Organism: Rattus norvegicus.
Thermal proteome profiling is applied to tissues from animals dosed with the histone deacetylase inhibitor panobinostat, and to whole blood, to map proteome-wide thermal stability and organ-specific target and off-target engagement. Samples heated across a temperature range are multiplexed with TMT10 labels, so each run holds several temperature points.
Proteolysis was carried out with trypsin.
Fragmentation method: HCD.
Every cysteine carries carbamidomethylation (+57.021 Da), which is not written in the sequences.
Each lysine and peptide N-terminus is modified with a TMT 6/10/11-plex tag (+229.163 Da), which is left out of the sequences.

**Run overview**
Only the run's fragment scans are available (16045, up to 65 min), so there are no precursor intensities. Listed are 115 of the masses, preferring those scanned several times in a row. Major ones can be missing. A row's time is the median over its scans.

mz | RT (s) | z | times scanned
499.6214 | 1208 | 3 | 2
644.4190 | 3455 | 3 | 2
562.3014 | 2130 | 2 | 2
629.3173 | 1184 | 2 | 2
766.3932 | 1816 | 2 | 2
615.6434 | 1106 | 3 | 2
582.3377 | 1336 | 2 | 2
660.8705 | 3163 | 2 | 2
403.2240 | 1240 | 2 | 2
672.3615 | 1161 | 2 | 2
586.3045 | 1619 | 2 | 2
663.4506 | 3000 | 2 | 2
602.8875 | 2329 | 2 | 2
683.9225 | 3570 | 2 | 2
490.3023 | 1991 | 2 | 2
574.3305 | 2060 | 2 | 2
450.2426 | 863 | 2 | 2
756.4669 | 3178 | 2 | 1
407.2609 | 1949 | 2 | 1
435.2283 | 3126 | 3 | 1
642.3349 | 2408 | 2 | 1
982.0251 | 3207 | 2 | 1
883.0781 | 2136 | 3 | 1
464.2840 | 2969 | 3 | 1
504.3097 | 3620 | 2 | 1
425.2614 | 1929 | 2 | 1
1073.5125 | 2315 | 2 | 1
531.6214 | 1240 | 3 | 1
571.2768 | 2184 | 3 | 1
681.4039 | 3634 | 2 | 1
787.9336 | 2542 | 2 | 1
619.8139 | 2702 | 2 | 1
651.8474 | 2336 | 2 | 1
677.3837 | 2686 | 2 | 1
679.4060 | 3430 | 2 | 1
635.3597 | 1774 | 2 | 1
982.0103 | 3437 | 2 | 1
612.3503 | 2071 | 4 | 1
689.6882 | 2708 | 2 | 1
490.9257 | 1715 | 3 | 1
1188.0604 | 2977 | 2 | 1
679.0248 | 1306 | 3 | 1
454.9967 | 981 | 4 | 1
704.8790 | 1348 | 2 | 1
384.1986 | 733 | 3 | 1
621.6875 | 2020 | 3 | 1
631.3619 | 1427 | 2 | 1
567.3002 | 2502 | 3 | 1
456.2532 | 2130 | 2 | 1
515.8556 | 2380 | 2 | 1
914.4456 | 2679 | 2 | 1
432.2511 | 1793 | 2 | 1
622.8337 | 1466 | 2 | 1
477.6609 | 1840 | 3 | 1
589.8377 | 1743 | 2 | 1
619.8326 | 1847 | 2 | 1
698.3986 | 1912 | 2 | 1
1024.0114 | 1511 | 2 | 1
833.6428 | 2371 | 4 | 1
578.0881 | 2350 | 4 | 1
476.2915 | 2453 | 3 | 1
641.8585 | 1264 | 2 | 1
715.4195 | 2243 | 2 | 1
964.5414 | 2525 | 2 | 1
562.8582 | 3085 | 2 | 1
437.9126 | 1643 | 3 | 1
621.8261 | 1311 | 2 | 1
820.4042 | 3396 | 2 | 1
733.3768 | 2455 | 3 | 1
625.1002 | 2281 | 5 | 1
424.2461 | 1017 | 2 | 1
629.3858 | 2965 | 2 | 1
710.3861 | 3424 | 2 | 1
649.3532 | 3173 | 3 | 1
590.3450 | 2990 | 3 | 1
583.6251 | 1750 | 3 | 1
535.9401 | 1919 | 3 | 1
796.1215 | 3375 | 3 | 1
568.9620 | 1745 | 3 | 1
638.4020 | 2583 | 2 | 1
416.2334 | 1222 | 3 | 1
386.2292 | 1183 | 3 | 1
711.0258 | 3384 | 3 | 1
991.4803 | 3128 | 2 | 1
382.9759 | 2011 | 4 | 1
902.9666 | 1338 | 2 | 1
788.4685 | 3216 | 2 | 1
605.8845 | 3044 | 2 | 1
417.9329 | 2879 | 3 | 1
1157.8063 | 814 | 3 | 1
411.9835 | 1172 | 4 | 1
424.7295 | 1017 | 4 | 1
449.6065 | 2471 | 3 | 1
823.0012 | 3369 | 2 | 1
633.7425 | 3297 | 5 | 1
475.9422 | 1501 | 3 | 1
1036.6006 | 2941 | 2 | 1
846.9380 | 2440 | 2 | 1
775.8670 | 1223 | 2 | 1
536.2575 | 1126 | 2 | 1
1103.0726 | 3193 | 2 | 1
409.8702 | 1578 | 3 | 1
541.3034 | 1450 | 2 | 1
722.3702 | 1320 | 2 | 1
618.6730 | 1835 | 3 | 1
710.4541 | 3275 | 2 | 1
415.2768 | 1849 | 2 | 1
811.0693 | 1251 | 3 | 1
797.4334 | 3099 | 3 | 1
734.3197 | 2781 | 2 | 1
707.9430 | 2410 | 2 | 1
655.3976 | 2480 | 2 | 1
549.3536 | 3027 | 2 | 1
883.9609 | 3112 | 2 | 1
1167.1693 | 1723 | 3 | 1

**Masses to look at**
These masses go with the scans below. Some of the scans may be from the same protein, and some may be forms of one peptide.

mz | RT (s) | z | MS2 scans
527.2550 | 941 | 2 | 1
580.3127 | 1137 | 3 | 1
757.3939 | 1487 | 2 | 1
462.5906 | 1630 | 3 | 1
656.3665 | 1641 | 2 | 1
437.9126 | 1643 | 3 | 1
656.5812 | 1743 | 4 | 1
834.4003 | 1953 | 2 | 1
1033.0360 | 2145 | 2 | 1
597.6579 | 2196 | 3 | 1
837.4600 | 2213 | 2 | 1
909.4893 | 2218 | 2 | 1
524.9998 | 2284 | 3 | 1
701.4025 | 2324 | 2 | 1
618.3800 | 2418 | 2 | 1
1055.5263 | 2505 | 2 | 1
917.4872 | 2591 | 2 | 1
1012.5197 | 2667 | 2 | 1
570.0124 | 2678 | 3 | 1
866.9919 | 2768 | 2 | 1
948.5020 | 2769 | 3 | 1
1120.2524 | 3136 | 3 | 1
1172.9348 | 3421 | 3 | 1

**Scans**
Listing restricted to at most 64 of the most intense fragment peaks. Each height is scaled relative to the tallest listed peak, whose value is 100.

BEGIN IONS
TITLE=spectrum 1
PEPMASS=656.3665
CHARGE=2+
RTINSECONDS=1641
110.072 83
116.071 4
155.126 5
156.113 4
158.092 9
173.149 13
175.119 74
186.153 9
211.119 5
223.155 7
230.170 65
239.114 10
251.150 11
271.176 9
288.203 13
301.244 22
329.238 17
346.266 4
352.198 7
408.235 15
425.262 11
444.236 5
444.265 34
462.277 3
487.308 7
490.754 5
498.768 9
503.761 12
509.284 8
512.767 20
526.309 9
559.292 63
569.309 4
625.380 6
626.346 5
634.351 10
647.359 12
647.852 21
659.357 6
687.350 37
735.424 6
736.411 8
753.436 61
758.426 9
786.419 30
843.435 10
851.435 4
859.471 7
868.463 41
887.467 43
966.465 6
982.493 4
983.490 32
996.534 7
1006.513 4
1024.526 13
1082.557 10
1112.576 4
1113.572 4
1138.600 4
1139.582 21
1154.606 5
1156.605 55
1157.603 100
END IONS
Matches:
1. VDDQVTHIR | firm
Protein: Tyrosine-protein phosphatase non-receptor type 6 (Ptpn6, P81718)
Annotated peaks:
mz,ion
110.07,imm. H
158.09,y1-NH3
175.12,y1
211.12,TH-CO internal
223.16,HI-CO internal
230.17,intact tag
239.11,TH internal
251.15,HI internal
271.18,y2-NH3
288.20,y2
301.24,a1
329.24,b1
352.20,THI internal
408.24,y3-NH3
425.26,y3
444.27,b2
503.76,b7-H2O++
509.28,y4-NH3
512.77,b7++
526.31,y4
559.29,b3
569.31,b8++
625.38,y5
647.36,precursor-H2O++
647.85,precursor-NH3++
659.36,a4
687.35,b4
735.42,y6-H2O
736.41,y6-NH3
753.44,y6
758.43,a5
786.42,b5
851.44,y7-NH3
859.47,a6
868.46,y7
887.47,b6
966.47,y8-NH3
983.49,y8
996.53,a7
1006.51,b7-H2O
1024.53,b7

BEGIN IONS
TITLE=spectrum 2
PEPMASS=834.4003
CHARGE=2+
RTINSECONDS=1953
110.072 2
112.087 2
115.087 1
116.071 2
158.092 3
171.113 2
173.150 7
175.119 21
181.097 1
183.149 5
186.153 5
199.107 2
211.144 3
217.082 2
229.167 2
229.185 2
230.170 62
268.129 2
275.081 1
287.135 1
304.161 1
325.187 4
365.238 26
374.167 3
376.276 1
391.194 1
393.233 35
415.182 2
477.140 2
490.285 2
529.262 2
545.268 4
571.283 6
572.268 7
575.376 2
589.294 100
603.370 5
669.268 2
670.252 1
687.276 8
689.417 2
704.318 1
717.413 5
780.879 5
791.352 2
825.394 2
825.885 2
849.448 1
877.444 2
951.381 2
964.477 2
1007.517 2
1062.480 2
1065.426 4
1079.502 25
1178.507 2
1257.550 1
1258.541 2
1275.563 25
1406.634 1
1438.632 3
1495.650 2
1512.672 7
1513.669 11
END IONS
Matches:
1. YPLNCSDPTSER | firm
Protein: Tyrosine-protein phosphatase non-receptor type 6 (Ptpn6, P81718)
Annotated peaks:
mz,ion
112.09,imm. R-NH3
158.09,y1-NH3
171.11,PT-CO internal
175.12,y1
181.10,PT-H2O internal
183.15,PL-CO internal
199.11,PT internal
211.14,PL internal
217.08,SE internal
230.17,intact tag
275.08,NC internal
287.14,y2-NH3
304.16,y2
325.19,PLN internal
365.24,a1
374.17,y3-NH3
391.19,y3
393.23,b1
415.18,PTSE internal
477.14,NCSD internal
490.29,b2
571.28,y5-H2O
572.27,y5-NH3
575.38,a3
589.29,y5
603.37,b3
687.28,PLNCSD internal
689.42,a4
704.32,y6
717.41,b4
791.35,y7
825.39,precursor-H2O++
825.89,precursor-NH3++
849.45,a5
877.44,b5
951.38,y8
964.48,b6
1062.48,b7-NH3
1065.43,y9
1079.50,b7
1178.51,y10
1257.55,y11-H2O
1258.54,y11-NH3
1275.56,y11

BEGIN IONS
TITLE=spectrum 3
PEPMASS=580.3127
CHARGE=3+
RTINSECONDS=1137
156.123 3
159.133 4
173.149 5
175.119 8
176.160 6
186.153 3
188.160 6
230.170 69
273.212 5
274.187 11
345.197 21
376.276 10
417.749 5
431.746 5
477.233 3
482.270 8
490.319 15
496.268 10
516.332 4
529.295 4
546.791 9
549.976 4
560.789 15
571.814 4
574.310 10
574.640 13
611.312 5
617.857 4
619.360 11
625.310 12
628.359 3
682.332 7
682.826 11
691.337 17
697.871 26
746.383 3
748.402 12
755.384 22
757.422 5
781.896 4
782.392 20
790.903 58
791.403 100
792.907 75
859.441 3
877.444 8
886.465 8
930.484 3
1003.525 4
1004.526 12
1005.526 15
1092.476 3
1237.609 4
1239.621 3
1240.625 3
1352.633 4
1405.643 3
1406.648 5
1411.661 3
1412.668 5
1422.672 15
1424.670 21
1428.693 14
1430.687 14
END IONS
Matches:
1. DCKEEENK | firm
Protein: Hepatoma-derived growth factor-related protein 3 (Hdgfl3, Q923W4)
Annotated peaks:
mz,ion
230.17,intact tag
345.20,b1
376.28,y1
431.75,b3++
477.23,a2
490.32,y2
496.27,b4++
560.79,b5++
574.31,precursor-H2O+++
574.64,precursor-NH3+++
617.86,y6++
619.36,y3
625.31,b6++
682.33,b7++
697.87,y7++
748.40,y4
859.44,y5-H2O
877.44,y5

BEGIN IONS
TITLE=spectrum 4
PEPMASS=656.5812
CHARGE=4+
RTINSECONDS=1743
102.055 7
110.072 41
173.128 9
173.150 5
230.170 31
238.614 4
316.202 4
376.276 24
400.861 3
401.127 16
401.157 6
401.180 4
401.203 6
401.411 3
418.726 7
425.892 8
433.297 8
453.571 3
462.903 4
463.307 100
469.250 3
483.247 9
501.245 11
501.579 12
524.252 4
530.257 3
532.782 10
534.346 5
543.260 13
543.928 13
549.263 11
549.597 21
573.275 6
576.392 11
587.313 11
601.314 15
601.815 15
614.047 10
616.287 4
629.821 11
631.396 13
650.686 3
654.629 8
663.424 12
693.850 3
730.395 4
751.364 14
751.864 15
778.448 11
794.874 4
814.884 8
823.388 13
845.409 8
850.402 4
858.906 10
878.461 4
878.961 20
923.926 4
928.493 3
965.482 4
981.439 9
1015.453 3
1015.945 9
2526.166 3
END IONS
Matches:
1. TFSRDEVHGQDSGAEDSISK | firm
Protein: Kinesin family member 4A (Kif4a, E9PSJ3)
Annotated peaks:
mz,ion
102.06,imm. E
110.07,imm. H
230.17,intact tag
376.28,y1
401.18,RDE internal
418.73,b5++
462.90,b10+++
463.31,y2
483.25,b6++
501.25,b11+++
501.58,b11+++ iso1
530.26,b12+++
532.78,b7++
549.26,b13+++
549.60,b13+++ iso1
576.39,y3
601.31,b8++
601.82,b8++ iso1
629.82,b9++
663.42,y4
693.85,b10++
751.36,b11++
751.86,b11++ iso1
778.45,y5
794.87,b12++
814.88,b13-NH3++
823.39,b13++
850.40,b14-NH3++
858.91,b14++
965.48,b6
1015.45,b17-H2O++
1015.95,b17-NH3++

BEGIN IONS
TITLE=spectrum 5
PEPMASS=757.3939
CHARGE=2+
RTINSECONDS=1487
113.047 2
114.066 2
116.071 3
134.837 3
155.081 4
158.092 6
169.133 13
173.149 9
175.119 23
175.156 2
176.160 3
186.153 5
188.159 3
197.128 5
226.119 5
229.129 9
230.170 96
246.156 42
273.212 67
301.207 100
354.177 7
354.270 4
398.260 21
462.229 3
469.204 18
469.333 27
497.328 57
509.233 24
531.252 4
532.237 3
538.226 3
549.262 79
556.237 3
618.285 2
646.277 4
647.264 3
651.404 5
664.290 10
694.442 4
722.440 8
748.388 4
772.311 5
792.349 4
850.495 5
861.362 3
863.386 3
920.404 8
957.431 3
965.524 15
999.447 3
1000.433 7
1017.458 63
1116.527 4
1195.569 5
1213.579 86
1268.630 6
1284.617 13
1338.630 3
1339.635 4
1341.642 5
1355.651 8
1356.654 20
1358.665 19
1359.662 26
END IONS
Matches:
1. APVPGAQN[+0.9840]SSEAR | firm
Protein: Stomatin-like protein 2, mitochondrial (Stoml2, Q4FZT0)
Annotated peaks:
mz,ion
155.08,PG internal
158.09,y1-NH3
169.13,PV-CO internal
175.12,y1
197.13,PV internal
226.12,PGA internal
229.13,y2-NH3
230.17,intact tag
246.16,y2
273.21,a1
301.21,b1
354.18,PGAQ internal
398.26,b2
462.23,y4
469.20,PGAQN[+0.9840] internal
469.33,a3
497.33,b3
509.23,y10++
531.25,y5-H2O
532.24,y5-NH3
549.26,y5
556.24,PGAQN[+0.9840]S internal
646.28,y6-H2O
647.26,y6-NH3
651.40,b5
664.29,y6
694.44,a6
722.44,b6
748.39,precursor-H2O++
792.35,y7
850.50,b7
863.39,y8
920.40,y9
965.52,b8
999.45,y10-H2O
1000.43,y10-NH3
1017.46,y10
1116.53,y11
1195.57,y12-H2O
1213.58,y12
1268.63,b11

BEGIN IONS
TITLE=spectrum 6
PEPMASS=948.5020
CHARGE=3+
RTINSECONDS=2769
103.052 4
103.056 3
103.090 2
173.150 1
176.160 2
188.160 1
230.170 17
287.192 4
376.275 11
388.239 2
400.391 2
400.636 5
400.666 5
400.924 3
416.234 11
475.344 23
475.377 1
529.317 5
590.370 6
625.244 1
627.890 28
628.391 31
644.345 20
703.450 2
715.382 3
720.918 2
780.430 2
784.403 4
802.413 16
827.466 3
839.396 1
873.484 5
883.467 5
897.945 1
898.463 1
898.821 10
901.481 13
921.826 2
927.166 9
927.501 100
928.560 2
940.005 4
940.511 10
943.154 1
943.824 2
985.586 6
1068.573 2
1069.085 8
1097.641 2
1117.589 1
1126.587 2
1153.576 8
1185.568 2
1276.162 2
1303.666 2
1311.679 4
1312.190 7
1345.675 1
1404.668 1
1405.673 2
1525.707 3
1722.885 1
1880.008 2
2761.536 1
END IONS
Matches:
1. GEIDASVPEM[+15.9949]EADLRGPQIDVK | firm
Protein: AHNAK nucleoprotein (Ahnak, A0ABK0LFP9)
Annotated peaks:
mz,ion
230.17,intact tag
287.19,b1
376.28,y1
388.24,a2
416.23,b2
475.34,y2
529.32,b3
590.37,y3
627.89,y9++
628.39,y9++ iso1
644.35,b4
703.45,y4
715.38,b5
720.92,y11++
784.40,b6-H2O
802.41,b6
873.48,a7
883.47,b7-H2O
901.48,b7
927.17,precursor-CH4SO+++
928.56,y6
985.59,y7

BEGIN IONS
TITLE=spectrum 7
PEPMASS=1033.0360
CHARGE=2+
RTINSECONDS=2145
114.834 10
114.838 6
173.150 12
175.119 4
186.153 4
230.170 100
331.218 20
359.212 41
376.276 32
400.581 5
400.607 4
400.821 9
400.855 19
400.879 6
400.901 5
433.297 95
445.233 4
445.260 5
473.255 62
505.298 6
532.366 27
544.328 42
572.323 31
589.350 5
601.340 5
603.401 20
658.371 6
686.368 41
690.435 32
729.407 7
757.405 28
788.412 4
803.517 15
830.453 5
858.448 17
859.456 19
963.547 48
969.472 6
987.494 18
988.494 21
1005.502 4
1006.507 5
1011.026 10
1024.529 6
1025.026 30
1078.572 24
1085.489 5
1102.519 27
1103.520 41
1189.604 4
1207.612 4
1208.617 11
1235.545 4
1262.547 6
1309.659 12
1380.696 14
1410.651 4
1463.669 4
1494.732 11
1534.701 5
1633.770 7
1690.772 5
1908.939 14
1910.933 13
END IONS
Matches:
1. ENVNATEN[+0.9840]CISAVGK | firm
Protein: Importin 5 (Ipo5, A0ABK0LAL4)
Annotated peaks:
mz,ion
230.17,intact tag
331.22,a1
359.21,b1
376.28,y1
433.30,y2
445.26,a2
473.26,b2
532.37,y3
544.33,a3
572.32,b3
603.40,y4
658.37,a4
686.37,b4
690.44,y5
729.41,a5
757.41,b5
803.52,y6
830.45,a6
858.45,b6
963.55,y7
969.47,b7-H2O
987.49,b7
988.49,b7 iso1
1024.53,precursor-NH3++
1078.57,y8
1085.49,b8-NH3
1102.52,b8
1189.60,y9-H2O
1207.61,y9
1262.55,b9

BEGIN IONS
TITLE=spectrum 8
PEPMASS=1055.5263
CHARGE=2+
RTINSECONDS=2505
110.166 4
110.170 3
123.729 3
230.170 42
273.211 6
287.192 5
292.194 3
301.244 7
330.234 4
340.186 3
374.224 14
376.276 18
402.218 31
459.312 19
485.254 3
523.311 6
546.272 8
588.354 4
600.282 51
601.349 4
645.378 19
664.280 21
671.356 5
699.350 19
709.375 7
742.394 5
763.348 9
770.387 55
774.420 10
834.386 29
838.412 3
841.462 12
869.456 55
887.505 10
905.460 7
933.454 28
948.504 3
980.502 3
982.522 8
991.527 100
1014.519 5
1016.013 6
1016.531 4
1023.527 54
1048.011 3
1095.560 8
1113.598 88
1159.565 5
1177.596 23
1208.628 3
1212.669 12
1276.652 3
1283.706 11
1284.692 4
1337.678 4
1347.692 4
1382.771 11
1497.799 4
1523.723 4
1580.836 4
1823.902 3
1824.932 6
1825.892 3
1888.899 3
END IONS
Matches:
1. GDM[+15.9949]DVAVPEIEGEM[+15.9949]K | firm
Protein: AHNAK nucleoprotein (Ahnak, A0ABK0LFP9)
Annotated peaks:
mz,ion
230.17,intact tag
287.19,b1
340.19,PEI internal
374.22,a2
376.28,y1
402.22,b2
459.31,y2-CH4SO
485.25,b3-CH4SO
523.31,y2
588.35,y3-CH4SO
600.28,b4-CH4SO
645.38,y4-CH4SO
664.28,b4
699.35,b5-CH4SO
709.38,y4
763.35,b5
770.39,b6-CH4SO
774.42,y5-CH4SO
834.39,b6
838.41,y5
869.46,b7-CH4SO
887.51,y6-CH4SO
905.46,a7
933.45,b7
1023.53,precursor-CH4SO++
1113.60,y8-CH4SO
1177.60,y8
1208.63,b10-CH4SO
1212.67,y9-CH4SO
1283.71,y10-CH4SO
1337.68,b11-CH4SO
1347.69,y10
1382.77,y11-CH4SO
1497.80,y12-CH4SO

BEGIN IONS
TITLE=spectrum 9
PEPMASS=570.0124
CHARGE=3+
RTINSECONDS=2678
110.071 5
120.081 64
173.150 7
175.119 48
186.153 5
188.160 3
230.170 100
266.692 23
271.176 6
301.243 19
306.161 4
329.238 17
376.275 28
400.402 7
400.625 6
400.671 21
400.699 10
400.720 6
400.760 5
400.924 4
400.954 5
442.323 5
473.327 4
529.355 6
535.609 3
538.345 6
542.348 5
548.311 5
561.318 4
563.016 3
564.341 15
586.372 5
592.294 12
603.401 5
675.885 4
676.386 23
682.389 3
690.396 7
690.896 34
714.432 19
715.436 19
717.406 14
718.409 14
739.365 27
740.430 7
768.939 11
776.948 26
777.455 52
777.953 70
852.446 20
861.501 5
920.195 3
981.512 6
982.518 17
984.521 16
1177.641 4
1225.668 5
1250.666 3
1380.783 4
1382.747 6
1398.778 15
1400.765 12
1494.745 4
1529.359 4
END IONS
Matches:
1. VISGQFLSDRK | firm
Protein: 1-phosphatidylinositol 4,5-bisphosphate phosphodiesterase beta-3 (Plcb3, Q99JE6)
Annotated peaks:
mz,ion
120.08,imm. F
230.17,intact tag
266.69,y2++
301.24,a1
329.24,b1
376.28,y1
442.32,b2
529.36,b3
586.37,b4
690.40,y10++
714.43,b5
717.41,y4-NH3
861.50,b6

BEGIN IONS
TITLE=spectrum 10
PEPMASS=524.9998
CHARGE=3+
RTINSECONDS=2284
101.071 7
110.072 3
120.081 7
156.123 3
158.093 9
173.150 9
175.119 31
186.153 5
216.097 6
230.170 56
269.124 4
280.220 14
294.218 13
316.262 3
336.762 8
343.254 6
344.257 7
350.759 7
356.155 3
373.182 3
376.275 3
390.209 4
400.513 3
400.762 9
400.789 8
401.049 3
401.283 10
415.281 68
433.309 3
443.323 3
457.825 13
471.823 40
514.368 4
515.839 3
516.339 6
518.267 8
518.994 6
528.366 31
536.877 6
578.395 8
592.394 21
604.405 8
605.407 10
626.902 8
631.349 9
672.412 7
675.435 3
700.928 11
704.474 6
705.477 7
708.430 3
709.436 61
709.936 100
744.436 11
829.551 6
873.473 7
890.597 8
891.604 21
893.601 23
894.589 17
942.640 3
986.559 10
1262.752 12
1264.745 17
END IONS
Matches:
1. KLEIIQSQR | firm
Protein: Tyrosine-protein phosphatase non-receptor type 6 (Ptpn6, P81718)
Annotated peaks:
mz,ion
101.07,imm. Q
158.09,y1-NH3
175.12,y1
230.17,intact tag
294.22,b1++
350.76,b2++
373.18,y3-NH3
390.21,y3
415.28,b3++
471.82,b4++
518.27,y4
518.99,precursor-H2O+++
528.37,b5++
592.39,b6++
626.90,b7-H2O++
631.35,y5
744.44,y6
829.55,b3
873.47,y7
942.64,b4
986.56,y8

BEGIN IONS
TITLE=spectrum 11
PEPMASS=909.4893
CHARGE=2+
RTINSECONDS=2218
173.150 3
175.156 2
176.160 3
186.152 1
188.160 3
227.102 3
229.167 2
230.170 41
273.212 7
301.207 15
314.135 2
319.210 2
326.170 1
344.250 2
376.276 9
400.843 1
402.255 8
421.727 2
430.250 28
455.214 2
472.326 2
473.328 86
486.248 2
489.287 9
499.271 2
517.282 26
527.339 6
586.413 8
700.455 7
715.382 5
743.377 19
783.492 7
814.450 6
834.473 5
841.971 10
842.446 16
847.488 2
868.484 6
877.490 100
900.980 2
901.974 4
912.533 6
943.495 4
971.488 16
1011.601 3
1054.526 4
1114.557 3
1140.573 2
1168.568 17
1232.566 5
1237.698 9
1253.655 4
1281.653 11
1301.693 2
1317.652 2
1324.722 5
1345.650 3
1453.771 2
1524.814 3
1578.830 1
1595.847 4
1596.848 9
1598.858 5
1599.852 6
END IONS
Matches:
1. AESPEVEM[+15.9949]NLPK | firm
Protein: AHNAK nucleoprotein (Ahnak, A0ABK0LFP9)
Annotated peaks:
mz,ion
227.10,PE internal
230.17,intact tag
273.21,a1
301.21,b1
314.14,ESP internal
326.17,PEV internal
376.28,y1
402.26,a2
430.25,b2
455.21,PEVE internal
473.33,y2
489.29,a3
499.27,b3-H2O
517.28,b3
586.41,y3
700.46,y4
715.38,a5
743.38,b5
783.49,y5-CH4SO
814.45,a6
842.45,b6
847.49,y5
877.49,precursor-CH4SO++
900.98,precursor-NH3++
912.53,y6-CH4SO
943.50,a7
971.49,b7
1011.60,y7-CH4SO
1054.53,b8-CH4SO
1168.57,b9-CH4SO
1232.57,b9
1237.70,y9-CH4SO
1281.65,b10-CH4SO
1301.69,y9
1317.65,a10
1324.72,y10-CH4SO
1345.65,b10
1453.77,y11-CH4SO

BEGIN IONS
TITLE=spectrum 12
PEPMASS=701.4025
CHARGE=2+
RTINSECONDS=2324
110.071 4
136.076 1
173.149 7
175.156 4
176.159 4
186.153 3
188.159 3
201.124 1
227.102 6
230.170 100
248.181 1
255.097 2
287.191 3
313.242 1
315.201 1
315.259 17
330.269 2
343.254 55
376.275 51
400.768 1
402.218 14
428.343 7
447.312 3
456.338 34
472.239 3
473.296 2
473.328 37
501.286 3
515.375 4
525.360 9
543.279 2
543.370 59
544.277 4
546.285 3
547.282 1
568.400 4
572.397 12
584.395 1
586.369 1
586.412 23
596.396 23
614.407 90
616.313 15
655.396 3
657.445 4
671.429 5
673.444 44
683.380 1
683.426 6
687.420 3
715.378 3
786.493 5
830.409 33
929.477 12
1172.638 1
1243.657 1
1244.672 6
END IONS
Matches:
1. GDVDVDVPK | firm
Protein: AHNAK nucleoprotein (Ahnak, A0ABK0LFP9)
Annotated peaks:
mz,ion
230.17,intact tag
287.19,b1
376.28,y1
402.22,b2
473.30,a3
473.33,y2
501.29,b3
572.40,y3
616.31,b4
687.42,y4
715.38,b5
786.49,y5
830.41,b6
929.48,b7

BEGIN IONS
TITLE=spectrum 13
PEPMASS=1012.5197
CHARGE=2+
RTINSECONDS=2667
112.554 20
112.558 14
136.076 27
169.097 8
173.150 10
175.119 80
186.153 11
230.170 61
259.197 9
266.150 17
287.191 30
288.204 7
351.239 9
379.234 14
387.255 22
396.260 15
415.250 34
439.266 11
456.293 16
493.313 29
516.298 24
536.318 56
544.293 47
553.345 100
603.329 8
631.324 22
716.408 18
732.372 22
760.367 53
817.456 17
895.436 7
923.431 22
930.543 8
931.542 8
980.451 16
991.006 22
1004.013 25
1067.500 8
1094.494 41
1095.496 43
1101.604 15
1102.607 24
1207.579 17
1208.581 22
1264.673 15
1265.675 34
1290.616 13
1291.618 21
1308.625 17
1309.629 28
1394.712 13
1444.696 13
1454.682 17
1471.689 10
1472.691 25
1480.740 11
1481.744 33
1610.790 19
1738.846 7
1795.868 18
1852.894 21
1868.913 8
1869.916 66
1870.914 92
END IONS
Matches:
1. GQESEYGNITYPPALR | firm
Protein: Tyrosine-protein phosphatase non-receptor type 6 (Ptpn6, P81718)
Annotated peaks:
mz,ion
136.08,imm. Y
169.10,PA internal
175.12,y1
230.17,intact tag
259.20,a1
266.15,PPA internal
287.19,b1
288.20,y2
379.23,PPAL internal
387.26,a2
415.25,b2
439.27,y4-NH3
456.29,y4
516.30,a3
536.32,y5-NH3
544.29,b3
553.35,y5
603.33,a4
631.32,b4
716.41,y6
732.37,a5
760.37,b5
817.46,y7
895.44,a6
923.43,b6
930.54,y8
931.54,y8 iso1
980.45,b7
1004.01,precursor-NH3++
1094.49,b8
1095.50,b8 iso1
1101.60,y10
1207.58,b9
1208.58,b9 iso1
1264.67,y11
1290.62,b10-H2O
1308.63,b10
1471.69,b11
1480.74,y13

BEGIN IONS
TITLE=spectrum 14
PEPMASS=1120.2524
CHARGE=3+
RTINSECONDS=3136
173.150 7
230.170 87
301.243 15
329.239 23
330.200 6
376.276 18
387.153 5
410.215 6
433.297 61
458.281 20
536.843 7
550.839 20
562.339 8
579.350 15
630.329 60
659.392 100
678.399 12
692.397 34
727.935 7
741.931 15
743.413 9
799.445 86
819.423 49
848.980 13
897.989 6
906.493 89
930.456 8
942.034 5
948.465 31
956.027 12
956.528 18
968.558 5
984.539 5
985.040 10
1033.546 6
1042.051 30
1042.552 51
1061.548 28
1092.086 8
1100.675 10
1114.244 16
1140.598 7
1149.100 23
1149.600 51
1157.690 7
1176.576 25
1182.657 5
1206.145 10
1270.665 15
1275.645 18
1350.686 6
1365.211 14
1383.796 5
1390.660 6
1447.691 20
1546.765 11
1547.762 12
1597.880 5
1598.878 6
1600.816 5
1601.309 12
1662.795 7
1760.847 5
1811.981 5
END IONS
Matches:
1. VEGDLKGPEVDVDVGDVDIECPEGK with an M+1 precursor | firm
Protein: AHNAK nucleoprotein (Ahnak, A0ABK0LFP9)
Annotated peaks:
mz,ion
230.17,intact tag
301.24,a1
329.24,b1
330.20,y4++
376.28,y1
387.15,DVGD internal
410.22,y5++
433.30,y2
458.28,b2
550.84,b6++
562.34,y3
579.35,b7++
630.33,b4
659.39,y4
692.40,b9++
741.93,b10++
743.41,b5
799.45,b11++
819.42,y5
848.98,b12++
906.49,b13++
930.46,y6-H2O
948.47,y6
956.03,b14++
956.53,b14++ iso1
984.54,b15++
985.04,b15++ iso1
1033.55,b16-NH3++
1042.05,b16++
1042.55,b16++ iso1
1061.55,y7
1100.68,b6
1114.24,precursor-NH3+++
1149.10,b18++
1149.60,b18++ iso1
1157.69,b7
1176.58,y8
1275.65,y9
1383.80,b9
1390.66,y10
1447.69,y11
1546.77,y12
1547.76,y12 iso1
1597.88,b11
1598.88,b11 iso1
1760.85,y14
1811.98,b13

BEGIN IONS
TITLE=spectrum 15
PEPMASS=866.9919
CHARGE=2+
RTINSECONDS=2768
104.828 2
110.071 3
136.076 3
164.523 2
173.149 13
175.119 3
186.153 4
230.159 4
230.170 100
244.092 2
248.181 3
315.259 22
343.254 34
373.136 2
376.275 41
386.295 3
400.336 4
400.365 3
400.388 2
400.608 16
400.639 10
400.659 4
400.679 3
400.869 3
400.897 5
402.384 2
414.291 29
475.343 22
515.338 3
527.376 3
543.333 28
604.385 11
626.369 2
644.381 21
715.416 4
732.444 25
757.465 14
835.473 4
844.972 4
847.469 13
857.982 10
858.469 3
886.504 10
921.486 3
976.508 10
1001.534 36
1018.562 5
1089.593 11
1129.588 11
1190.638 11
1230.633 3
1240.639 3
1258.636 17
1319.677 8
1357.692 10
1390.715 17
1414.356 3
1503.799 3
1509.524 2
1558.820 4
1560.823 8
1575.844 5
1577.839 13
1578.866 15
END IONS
Matches:
1. LAETLEDQEVK | firm
Protein: Kinesin family member 4A (Kif4a, E9PSJ3)
Annotated peaks:
mz,ion
230.17,intact tag
244.09,DQ internal
315.26,a1
343.25,b1
373.14,EDQ internal
376.28,y1
386.30,a2
414.29,b2
475.34,y2
515.34,a3
543.33,b3
604.39,y3
626.37,b4-H2O
644.38,b4
715.42,y4-NH3
732.44,y4
757.47,b5
847.47,y5
857.98,precursor-H2O++
858.47,precursor-NH3++
886.50,b6
976.51,y6
1001.53,b7
1089.59,y7
1129.59,b8
1190.64,y8
1230.63,a9
1240.64,b9-H2O
1258.64,b9
1319.68,y9
1357.69,b10
1390.72,y10

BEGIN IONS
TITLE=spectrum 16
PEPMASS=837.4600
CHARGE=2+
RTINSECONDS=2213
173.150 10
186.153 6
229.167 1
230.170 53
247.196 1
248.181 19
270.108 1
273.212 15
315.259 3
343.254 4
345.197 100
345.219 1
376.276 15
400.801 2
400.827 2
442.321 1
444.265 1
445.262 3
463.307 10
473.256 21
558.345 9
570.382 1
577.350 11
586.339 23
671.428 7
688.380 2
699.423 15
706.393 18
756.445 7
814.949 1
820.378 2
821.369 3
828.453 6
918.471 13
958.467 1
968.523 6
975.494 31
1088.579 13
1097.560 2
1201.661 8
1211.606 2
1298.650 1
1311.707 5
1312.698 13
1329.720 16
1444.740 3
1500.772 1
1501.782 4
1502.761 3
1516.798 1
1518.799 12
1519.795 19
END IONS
Matches:
1. N[+0.9840]QLLGPDENSK | firm
Protein: Tyrosine-protein phosphatase non-receptor type 6 (Ptpn6, P81718)
Annotated peaks:
mz,ion
230.17,intact tag
270.11,GPD internal
345.20,b1
376.28,y1
445.26,a2
463.31,y2
473.26,b2
558.35,a3
577.35,y3
586.34,b3
671.43,a4
688.38,y4-H2O
699.42,b4
706.39,y4
756.45,b5
828.45,precursor-H2O++
918.47,y6
958.47,y7-NH3
968.52,b7
975.49,y7
1088.58,y8
1097.56,b8
1201.66,y9
1211.61,b9
1298.65,b10
1311.71,y10-H2O
1312.70,y10-NH3
1329.72,y10

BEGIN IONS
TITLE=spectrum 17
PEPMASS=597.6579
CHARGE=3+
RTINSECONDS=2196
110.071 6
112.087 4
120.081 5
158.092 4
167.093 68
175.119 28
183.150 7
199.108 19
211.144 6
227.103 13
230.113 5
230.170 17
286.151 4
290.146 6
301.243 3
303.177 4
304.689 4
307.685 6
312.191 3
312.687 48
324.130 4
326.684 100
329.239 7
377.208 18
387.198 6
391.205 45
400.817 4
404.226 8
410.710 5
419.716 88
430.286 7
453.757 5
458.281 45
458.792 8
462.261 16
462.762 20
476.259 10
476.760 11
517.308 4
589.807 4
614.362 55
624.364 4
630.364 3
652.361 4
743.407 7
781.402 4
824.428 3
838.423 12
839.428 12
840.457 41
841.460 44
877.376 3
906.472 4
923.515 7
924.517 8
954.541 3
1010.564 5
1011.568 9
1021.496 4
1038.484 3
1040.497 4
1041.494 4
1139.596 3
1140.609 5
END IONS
Matches:
1. DVAVPEIEGEM[+15.9949]K | speculative
Protein: AHNAK nucleoprotein (Ahnak, A0ABK0LFP9), if the peptide is right
Annotated peaks:
mz,ion
230.17,intact tag
326.68,y3++
410.71,y5-H2O++
419.72,y5++
476.26,y6++
476.76,y6++ iso1
614.36,b4
652.36,y3
838.42,y5
839.43,y5 iso1
840.46,b6
841.46,b6 iso1

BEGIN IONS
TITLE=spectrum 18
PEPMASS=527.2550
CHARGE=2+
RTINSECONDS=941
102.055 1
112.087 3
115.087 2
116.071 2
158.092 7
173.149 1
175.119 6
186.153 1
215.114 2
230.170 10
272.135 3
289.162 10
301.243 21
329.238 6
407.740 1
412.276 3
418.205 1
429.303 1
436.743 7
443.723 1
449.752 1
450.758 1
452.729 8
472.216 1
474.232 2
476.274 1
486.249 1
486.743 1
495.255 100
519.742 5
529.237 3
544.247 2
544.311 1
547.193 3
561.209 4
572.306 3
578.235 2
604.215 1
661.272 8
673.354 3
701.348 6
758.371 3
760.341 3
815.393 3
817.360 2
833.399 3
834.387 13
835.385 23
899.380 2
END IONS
Matches:
1. VM[+15.9949]CEGGR | firm
Protein: Tyrosine-protein phosphatase non-receptor type 6 (Ptpn6, P81718)
Annotated peaks:
mz,ion
102.06,imm. E
112.09,imm. R-NH3
158.09,y1-NH3
175.12,y1
215.11,y2-NH3
230.17,intact tag
272.14,y3-NH3
289.16,y3
301.24,a1
329.24,b1
412.28,b2-CH4SO
418.21,y4
476.27,b2
495.26,precursor-CH4SO++
561.21,y5-NH3
572.31,b3-CH4SO
578.24,y5
661.27,y6-CH4SO
701.35,b4-CH4SO
758.37,b5-CH4SO
815.39,b6-CH4SO

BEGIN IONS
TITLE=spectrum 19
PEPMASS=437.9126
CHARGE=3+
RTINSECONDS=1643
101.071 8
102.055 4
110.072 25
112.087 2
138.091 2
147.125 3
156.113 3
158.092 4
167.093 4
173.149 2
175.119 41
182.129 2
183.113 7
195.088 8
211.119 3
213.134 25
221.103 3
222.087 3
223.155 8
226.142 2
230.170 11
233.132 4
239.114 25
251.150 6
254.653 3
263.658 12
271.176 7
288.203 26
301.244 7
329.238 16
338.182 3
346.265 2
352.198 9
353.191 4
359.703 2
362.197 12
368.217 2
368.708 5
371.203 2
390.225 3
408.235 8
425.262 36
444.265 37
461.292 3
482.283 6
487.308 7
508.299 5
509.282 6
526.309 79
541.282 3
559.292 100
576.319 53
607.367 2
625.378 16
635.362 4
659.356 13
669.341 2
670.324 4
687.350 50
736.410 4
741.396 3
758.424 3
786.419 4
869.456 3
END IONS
The same neutral mass as scan 1, at another charge and at about the same time. Recurring here: that scan's b3, b4, b5, y1, y2, y3, y4 and y5.
Matches:
1. VDDQVTHIR | firm
Protein: Tyrosine-protein phosphatase non-receptor type 6 (Ptpn6, P81718)
Annotated peaks:
mz,ion
101.07,imm. Q
110.07,imm. H
112.09,imm. R-NH3
158.09,y1-NH3
175.12,y1
211.12,TH-CO internal
213.13,y3++
221.10,TH-H2O internal
223.16,HI-CO internal
230.17,intact tag
239.11,TH internal
251.15,HI internal
254.65,y4-H2O++
263.66,y4++
271.18,y2-NH3
288.20,y2
301.24,a1
329.24,b1
338.18,VTH internal
352.20,THI internal
368.22,y6-H2O++
368.71,y6-NH3++
408.24,y3-NH3
425.26,y3
444.27,b2
508.30,y4-H2O
509.28,y4-NH3
526.31,y4
541.28,b3-H2O
559.29,b3
607.37,y5-H2O
625.38,y5
659.36,a4
669.34,b4-H2O
670.32,b4-NH3
687.35,b4
736.41,y6-NH3
758.42,a5
786.42,b5
869.46,b6-H2O

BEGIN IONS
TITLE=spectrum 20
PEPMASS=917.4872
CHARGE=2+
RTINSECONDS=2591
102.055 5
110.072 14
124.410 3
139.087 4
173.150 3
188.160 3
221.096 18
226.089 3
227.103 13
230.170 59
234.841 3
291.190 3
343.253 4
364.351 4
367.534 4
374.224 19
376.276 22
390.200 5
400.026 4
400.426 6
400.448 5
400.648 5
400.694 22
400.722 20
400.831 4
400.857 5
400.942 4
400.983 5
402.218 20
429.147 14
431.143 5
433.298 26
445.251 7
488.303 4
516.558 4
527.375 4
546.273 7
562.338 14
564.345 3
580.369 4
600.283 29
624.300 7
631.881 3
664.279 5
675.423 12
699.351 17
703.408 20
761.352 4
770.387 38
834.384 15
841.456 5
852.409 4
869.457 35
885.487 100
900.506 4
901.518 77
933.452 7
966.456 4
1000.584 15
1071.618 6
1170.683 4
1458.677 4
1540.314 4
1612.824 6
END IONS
Matches:
1. GDM[+15.9949]DVAVPEIEGK | firm
Protein: AHNAK nucleoprotein (Ahnak, A0ABK0LFP9)
Annotated peaks:
mz,ion
102.06,imm. E
230.17,intact tag
374.22,a2
376.28,y1
402.22,b2
433.30,y2
562.34,y3
600.28,b4-CH4SO
664.28,b4
675.42,y4
699.35,b5-CH4SO
770.39,b6-CH4SO
834.38,b6
869.46,b7-CH4SO
885.49,precursor-CH4SO++
901.52,y6
933.45,b7
1000.58,y7
1071.62,y8
1170.68,y9

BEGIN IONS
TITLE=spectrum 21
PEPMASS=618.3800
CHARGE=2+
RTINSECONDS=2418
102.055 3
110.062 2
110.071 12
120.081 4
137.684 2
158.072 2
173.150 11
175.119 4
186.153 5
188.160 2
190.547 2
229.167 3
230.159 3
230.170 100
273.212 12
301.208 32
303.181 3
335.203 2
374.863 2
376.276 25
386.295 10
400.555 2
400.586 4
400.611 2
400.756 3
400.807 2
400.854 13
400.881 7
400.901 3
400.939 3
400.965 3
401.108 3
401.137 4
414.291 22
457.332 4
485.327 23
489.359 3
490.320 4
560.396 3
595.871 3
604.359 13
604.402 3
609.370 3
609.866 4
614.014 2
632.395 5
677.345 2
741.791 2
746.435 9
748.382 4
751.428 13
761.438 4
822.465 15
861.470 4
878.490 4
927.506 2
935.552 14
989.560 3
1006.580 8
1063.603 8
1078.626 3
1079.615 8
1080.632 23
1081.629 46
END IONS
Matches:
1. ALAFNNK | firm
Protein: DDB1- and CUL4-associated factor 12 (Dcaf12, M0RC41)
Annotated peaks:
mz,ion
120.08,imm. F
230.17,intact tag
273.21,a1
301.21,b1
376.28,y1
386.30,a2
414.29,b2
457.33,a3
485.33,b3
490.32,y2
604.36,y3
604.40,a4
609.37,precursor-H2O++
609.87,precursor-NH3++
632.40,b4
746.44,b5
751.43,y4
822.47,y5
935.55,y6

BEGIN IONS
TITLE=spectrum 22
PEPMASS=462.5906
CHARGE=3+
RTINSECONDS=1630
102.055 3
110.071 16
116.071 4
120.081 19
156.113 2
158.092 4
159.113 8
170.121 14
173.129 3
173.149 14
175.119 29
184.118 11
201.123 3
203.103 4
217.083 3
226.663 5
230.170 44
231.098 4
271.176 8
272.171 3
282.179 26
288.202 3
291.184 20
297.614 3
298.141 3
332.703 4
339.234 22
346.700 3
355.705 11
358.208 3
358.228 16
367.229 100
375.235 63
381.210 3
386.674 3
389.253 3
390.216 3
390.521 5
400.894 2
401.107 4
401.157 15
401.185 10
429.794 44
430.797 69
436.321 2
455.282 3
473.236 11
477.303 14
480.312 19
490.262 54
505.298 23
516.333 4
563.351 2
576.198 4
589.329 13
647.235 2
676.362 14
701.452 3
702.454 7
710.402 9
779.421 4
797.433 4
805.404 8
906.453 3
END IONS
Matches:
1. HITESVN[+0.9840]SIR | firm
Protein: 1-phosphatidylinositol 4,5-bisphosphate phosphodiesterase beta-3 (Plcb3, Q99JE6)
Annotated peaks:
mz,ion
102.06,imm. E
110.07,imm. H
158.09,y1-NH3
173.13,SI-CO internal
175.12,y1
184.12,b1++
201.12,SI internal
203.10,TE-CO internal
217.08,ES internal
230.17,intact tag
231.10,TE internal
271.18,y2-NH3
282.18,b3-H2O++
288.20,y2
291.18,b3++
339.23,a1
346.70,b4-H2O++
355.71,b4++
358.21,y3-NH3
367.23,b1
375.24,y3
390.22,b5-H2O++
473.24,y4-NH3
480.31,b2
490.26,y4
563.35,b3-H2O
589.33,y5
676.36,y6
710.40,b4
779.42,b5-H2O
797.43,b5
805.40,y7
906.45,y8

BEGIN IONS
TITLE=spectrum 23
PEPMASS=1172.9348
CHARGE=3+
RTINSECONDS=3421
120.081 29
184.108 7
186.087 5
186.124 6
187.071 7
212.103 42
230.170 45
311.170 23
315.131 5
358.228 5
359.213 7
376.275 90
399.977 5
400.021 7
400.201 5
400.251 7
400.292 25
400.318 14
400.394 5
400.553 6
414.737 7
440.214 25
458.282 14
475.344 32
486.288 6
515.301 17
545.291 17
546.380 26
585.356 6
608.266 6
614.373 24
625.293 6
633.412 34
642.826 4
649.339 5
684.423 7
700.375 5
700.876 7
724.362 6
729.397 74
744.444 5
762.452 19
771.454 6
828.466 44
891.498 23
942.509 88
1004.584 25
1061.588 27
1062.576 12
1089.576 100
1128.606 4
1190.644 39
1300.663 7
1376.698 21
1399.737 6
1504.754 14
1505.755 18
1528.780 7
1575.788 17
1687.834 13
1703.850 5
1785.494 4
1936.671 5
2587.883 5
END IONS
Matches:
1. EVGVDVNFPNVEANVQAGAGEGELEESAVK with an M+1 precursor | good
2. EVGVDVNFPNVEAN[+0.9840]VQAGAGEGELEESAVK | speculative
A deamidated peptide is hard to tell from a heavier isotope of the unmodified one.
Protein: AHNAK nucleoprotein (Ahnak, A0ABK0LFP9)
Annotated peaks for the leading candidate:
mz,ion
120.08,imm. F
184.11,PN-CO internal
186.09,AN internal
187.07,GE internal
212.10,PN internal
230.17,intact tag
311.17,PNV internal
315.13,EAN internal
359.21,b1
376.28,y1
440.21,PNVE internal
458.28,b2
475.34,y2
515.30,b3
546.38,y3
614.37,b4
625.29,PNVEAN internal
633.41,y4
729.40,b5
744.44,y5-H2O
762.45,y5
828.47,b6
891.50,y6
942.51,b7
1004.58,y7
1061.59,a8
1089.58,b8
1190.64,y9
1300.66,b10
1376.70,y11
1399.74,b11
1504.75,y13
1505.76,y13 iso1
1528.78,b12
1703.85,y15

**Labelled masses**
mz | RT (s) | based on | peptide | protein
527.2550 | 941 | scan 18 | VM[+15.9949]CEGGR | Ptpn6
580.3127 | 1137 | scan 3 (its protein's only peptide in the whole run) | DCKEEENK | Hdgfl3 (rests on one peptide)
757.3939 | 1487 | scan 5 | APVPGAQN[+0.9840]SSEAR | Stoml2
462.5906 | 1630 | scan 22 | HITESVN[+0.9840]SIR | Plcb3
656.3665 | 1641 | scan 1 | VDDQVTHIR | Ptpn6
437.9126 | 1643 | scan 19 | VDDQVTHIR | Ptpn6
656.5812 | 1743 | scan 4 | TFSRDEVHGQDSGAEDSISK | Kif4a
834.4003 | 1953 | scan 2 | YPLNCSDPTSER | Ptpn6
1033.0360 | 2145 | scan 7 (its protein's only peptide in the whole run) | ENVNATEN[+0.9840]CISAVGK | Ipo5 (rests on one peptide)
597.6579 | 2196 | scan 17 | DVAVPEIEGEM[+15.9949]K (only a guess) | Ahnak, if the peptide is right
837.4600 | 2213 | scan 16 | N[+0.9840]QLLGPDENSK | Ptpn6
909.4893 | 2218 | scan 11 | AESPEVEM[+15.9949]NLPK | Ahnak
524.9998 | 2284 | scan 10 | KLEIIQSQR | Ptpn6
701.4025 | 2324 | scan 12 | GDVDVDVPK | Ahnak
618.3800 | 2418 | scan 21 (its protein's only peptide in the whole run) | ALAFNNK | Dcaf12 (rests on one peptide)
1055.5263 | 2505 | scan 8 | GDM[+15.9949]DVAVPEIEGEM[+15.9949]K | Ahnak
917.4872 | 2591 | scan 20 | GDM[+15.9949]DVAVPEIEGK | Ahnak
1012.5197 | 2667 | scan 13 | GQESEYGNITYPPALR | Ptpn6
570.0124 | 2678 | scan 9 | VISGQFLSDRK | Plcb3
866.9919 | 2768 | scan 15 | LAETLEDQEVK | Kif4a
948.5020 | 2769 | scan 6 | GEIDASVPEM[+15.9949]EADLRGPQIDVK | Ahnak
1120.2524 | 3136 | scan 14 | VEGDLKGPEVDVDVGDVDIECPEGK with an M+1 precursor | Ahnak
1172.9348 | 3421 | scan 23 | EVGVDVNFPNVEANVQAGAGEGELEESAVK with an M+1 precursor | Ahnak

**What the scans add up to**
- Scans 1, 2, 10, 13, 16, 18 and 19: 6 peptides of Tyrosine-protein phosphatase non-receptor type 6 (Ptpn6, P81718). These scans cover residues 47-55, 100-111, 171-177, 311-321 and 524-548 of its 613 residues.
- Scans 4 and 15: 2 peptides of Kinesin family member 4A (Kif4a, E9PSJ3). These scans cover residues 451-461 and 800-819 of its 1231 residues.
- Scans 6, 8, 11, 12, 14, 20 and 23: 7 peptides of AHNAK nucleoprotein (Ahnak, A0ABK0LFP9). These scans cover residues 922-933, 1234-1246, 1490-1504, 1753-1777, 1939-1960, 2221-2229 and 5472-5501 of its 5678 residues. Scan 17 may belong here too.
- Scans 9 and 22: 2 peptides of 1-phosphatidylinositol 4,5-bisphosphate phosphodiesterase beta-3 (Plcb3, Q99JE6). These scans cover residues 731-741 and 1128-1137 of its 1234 residues.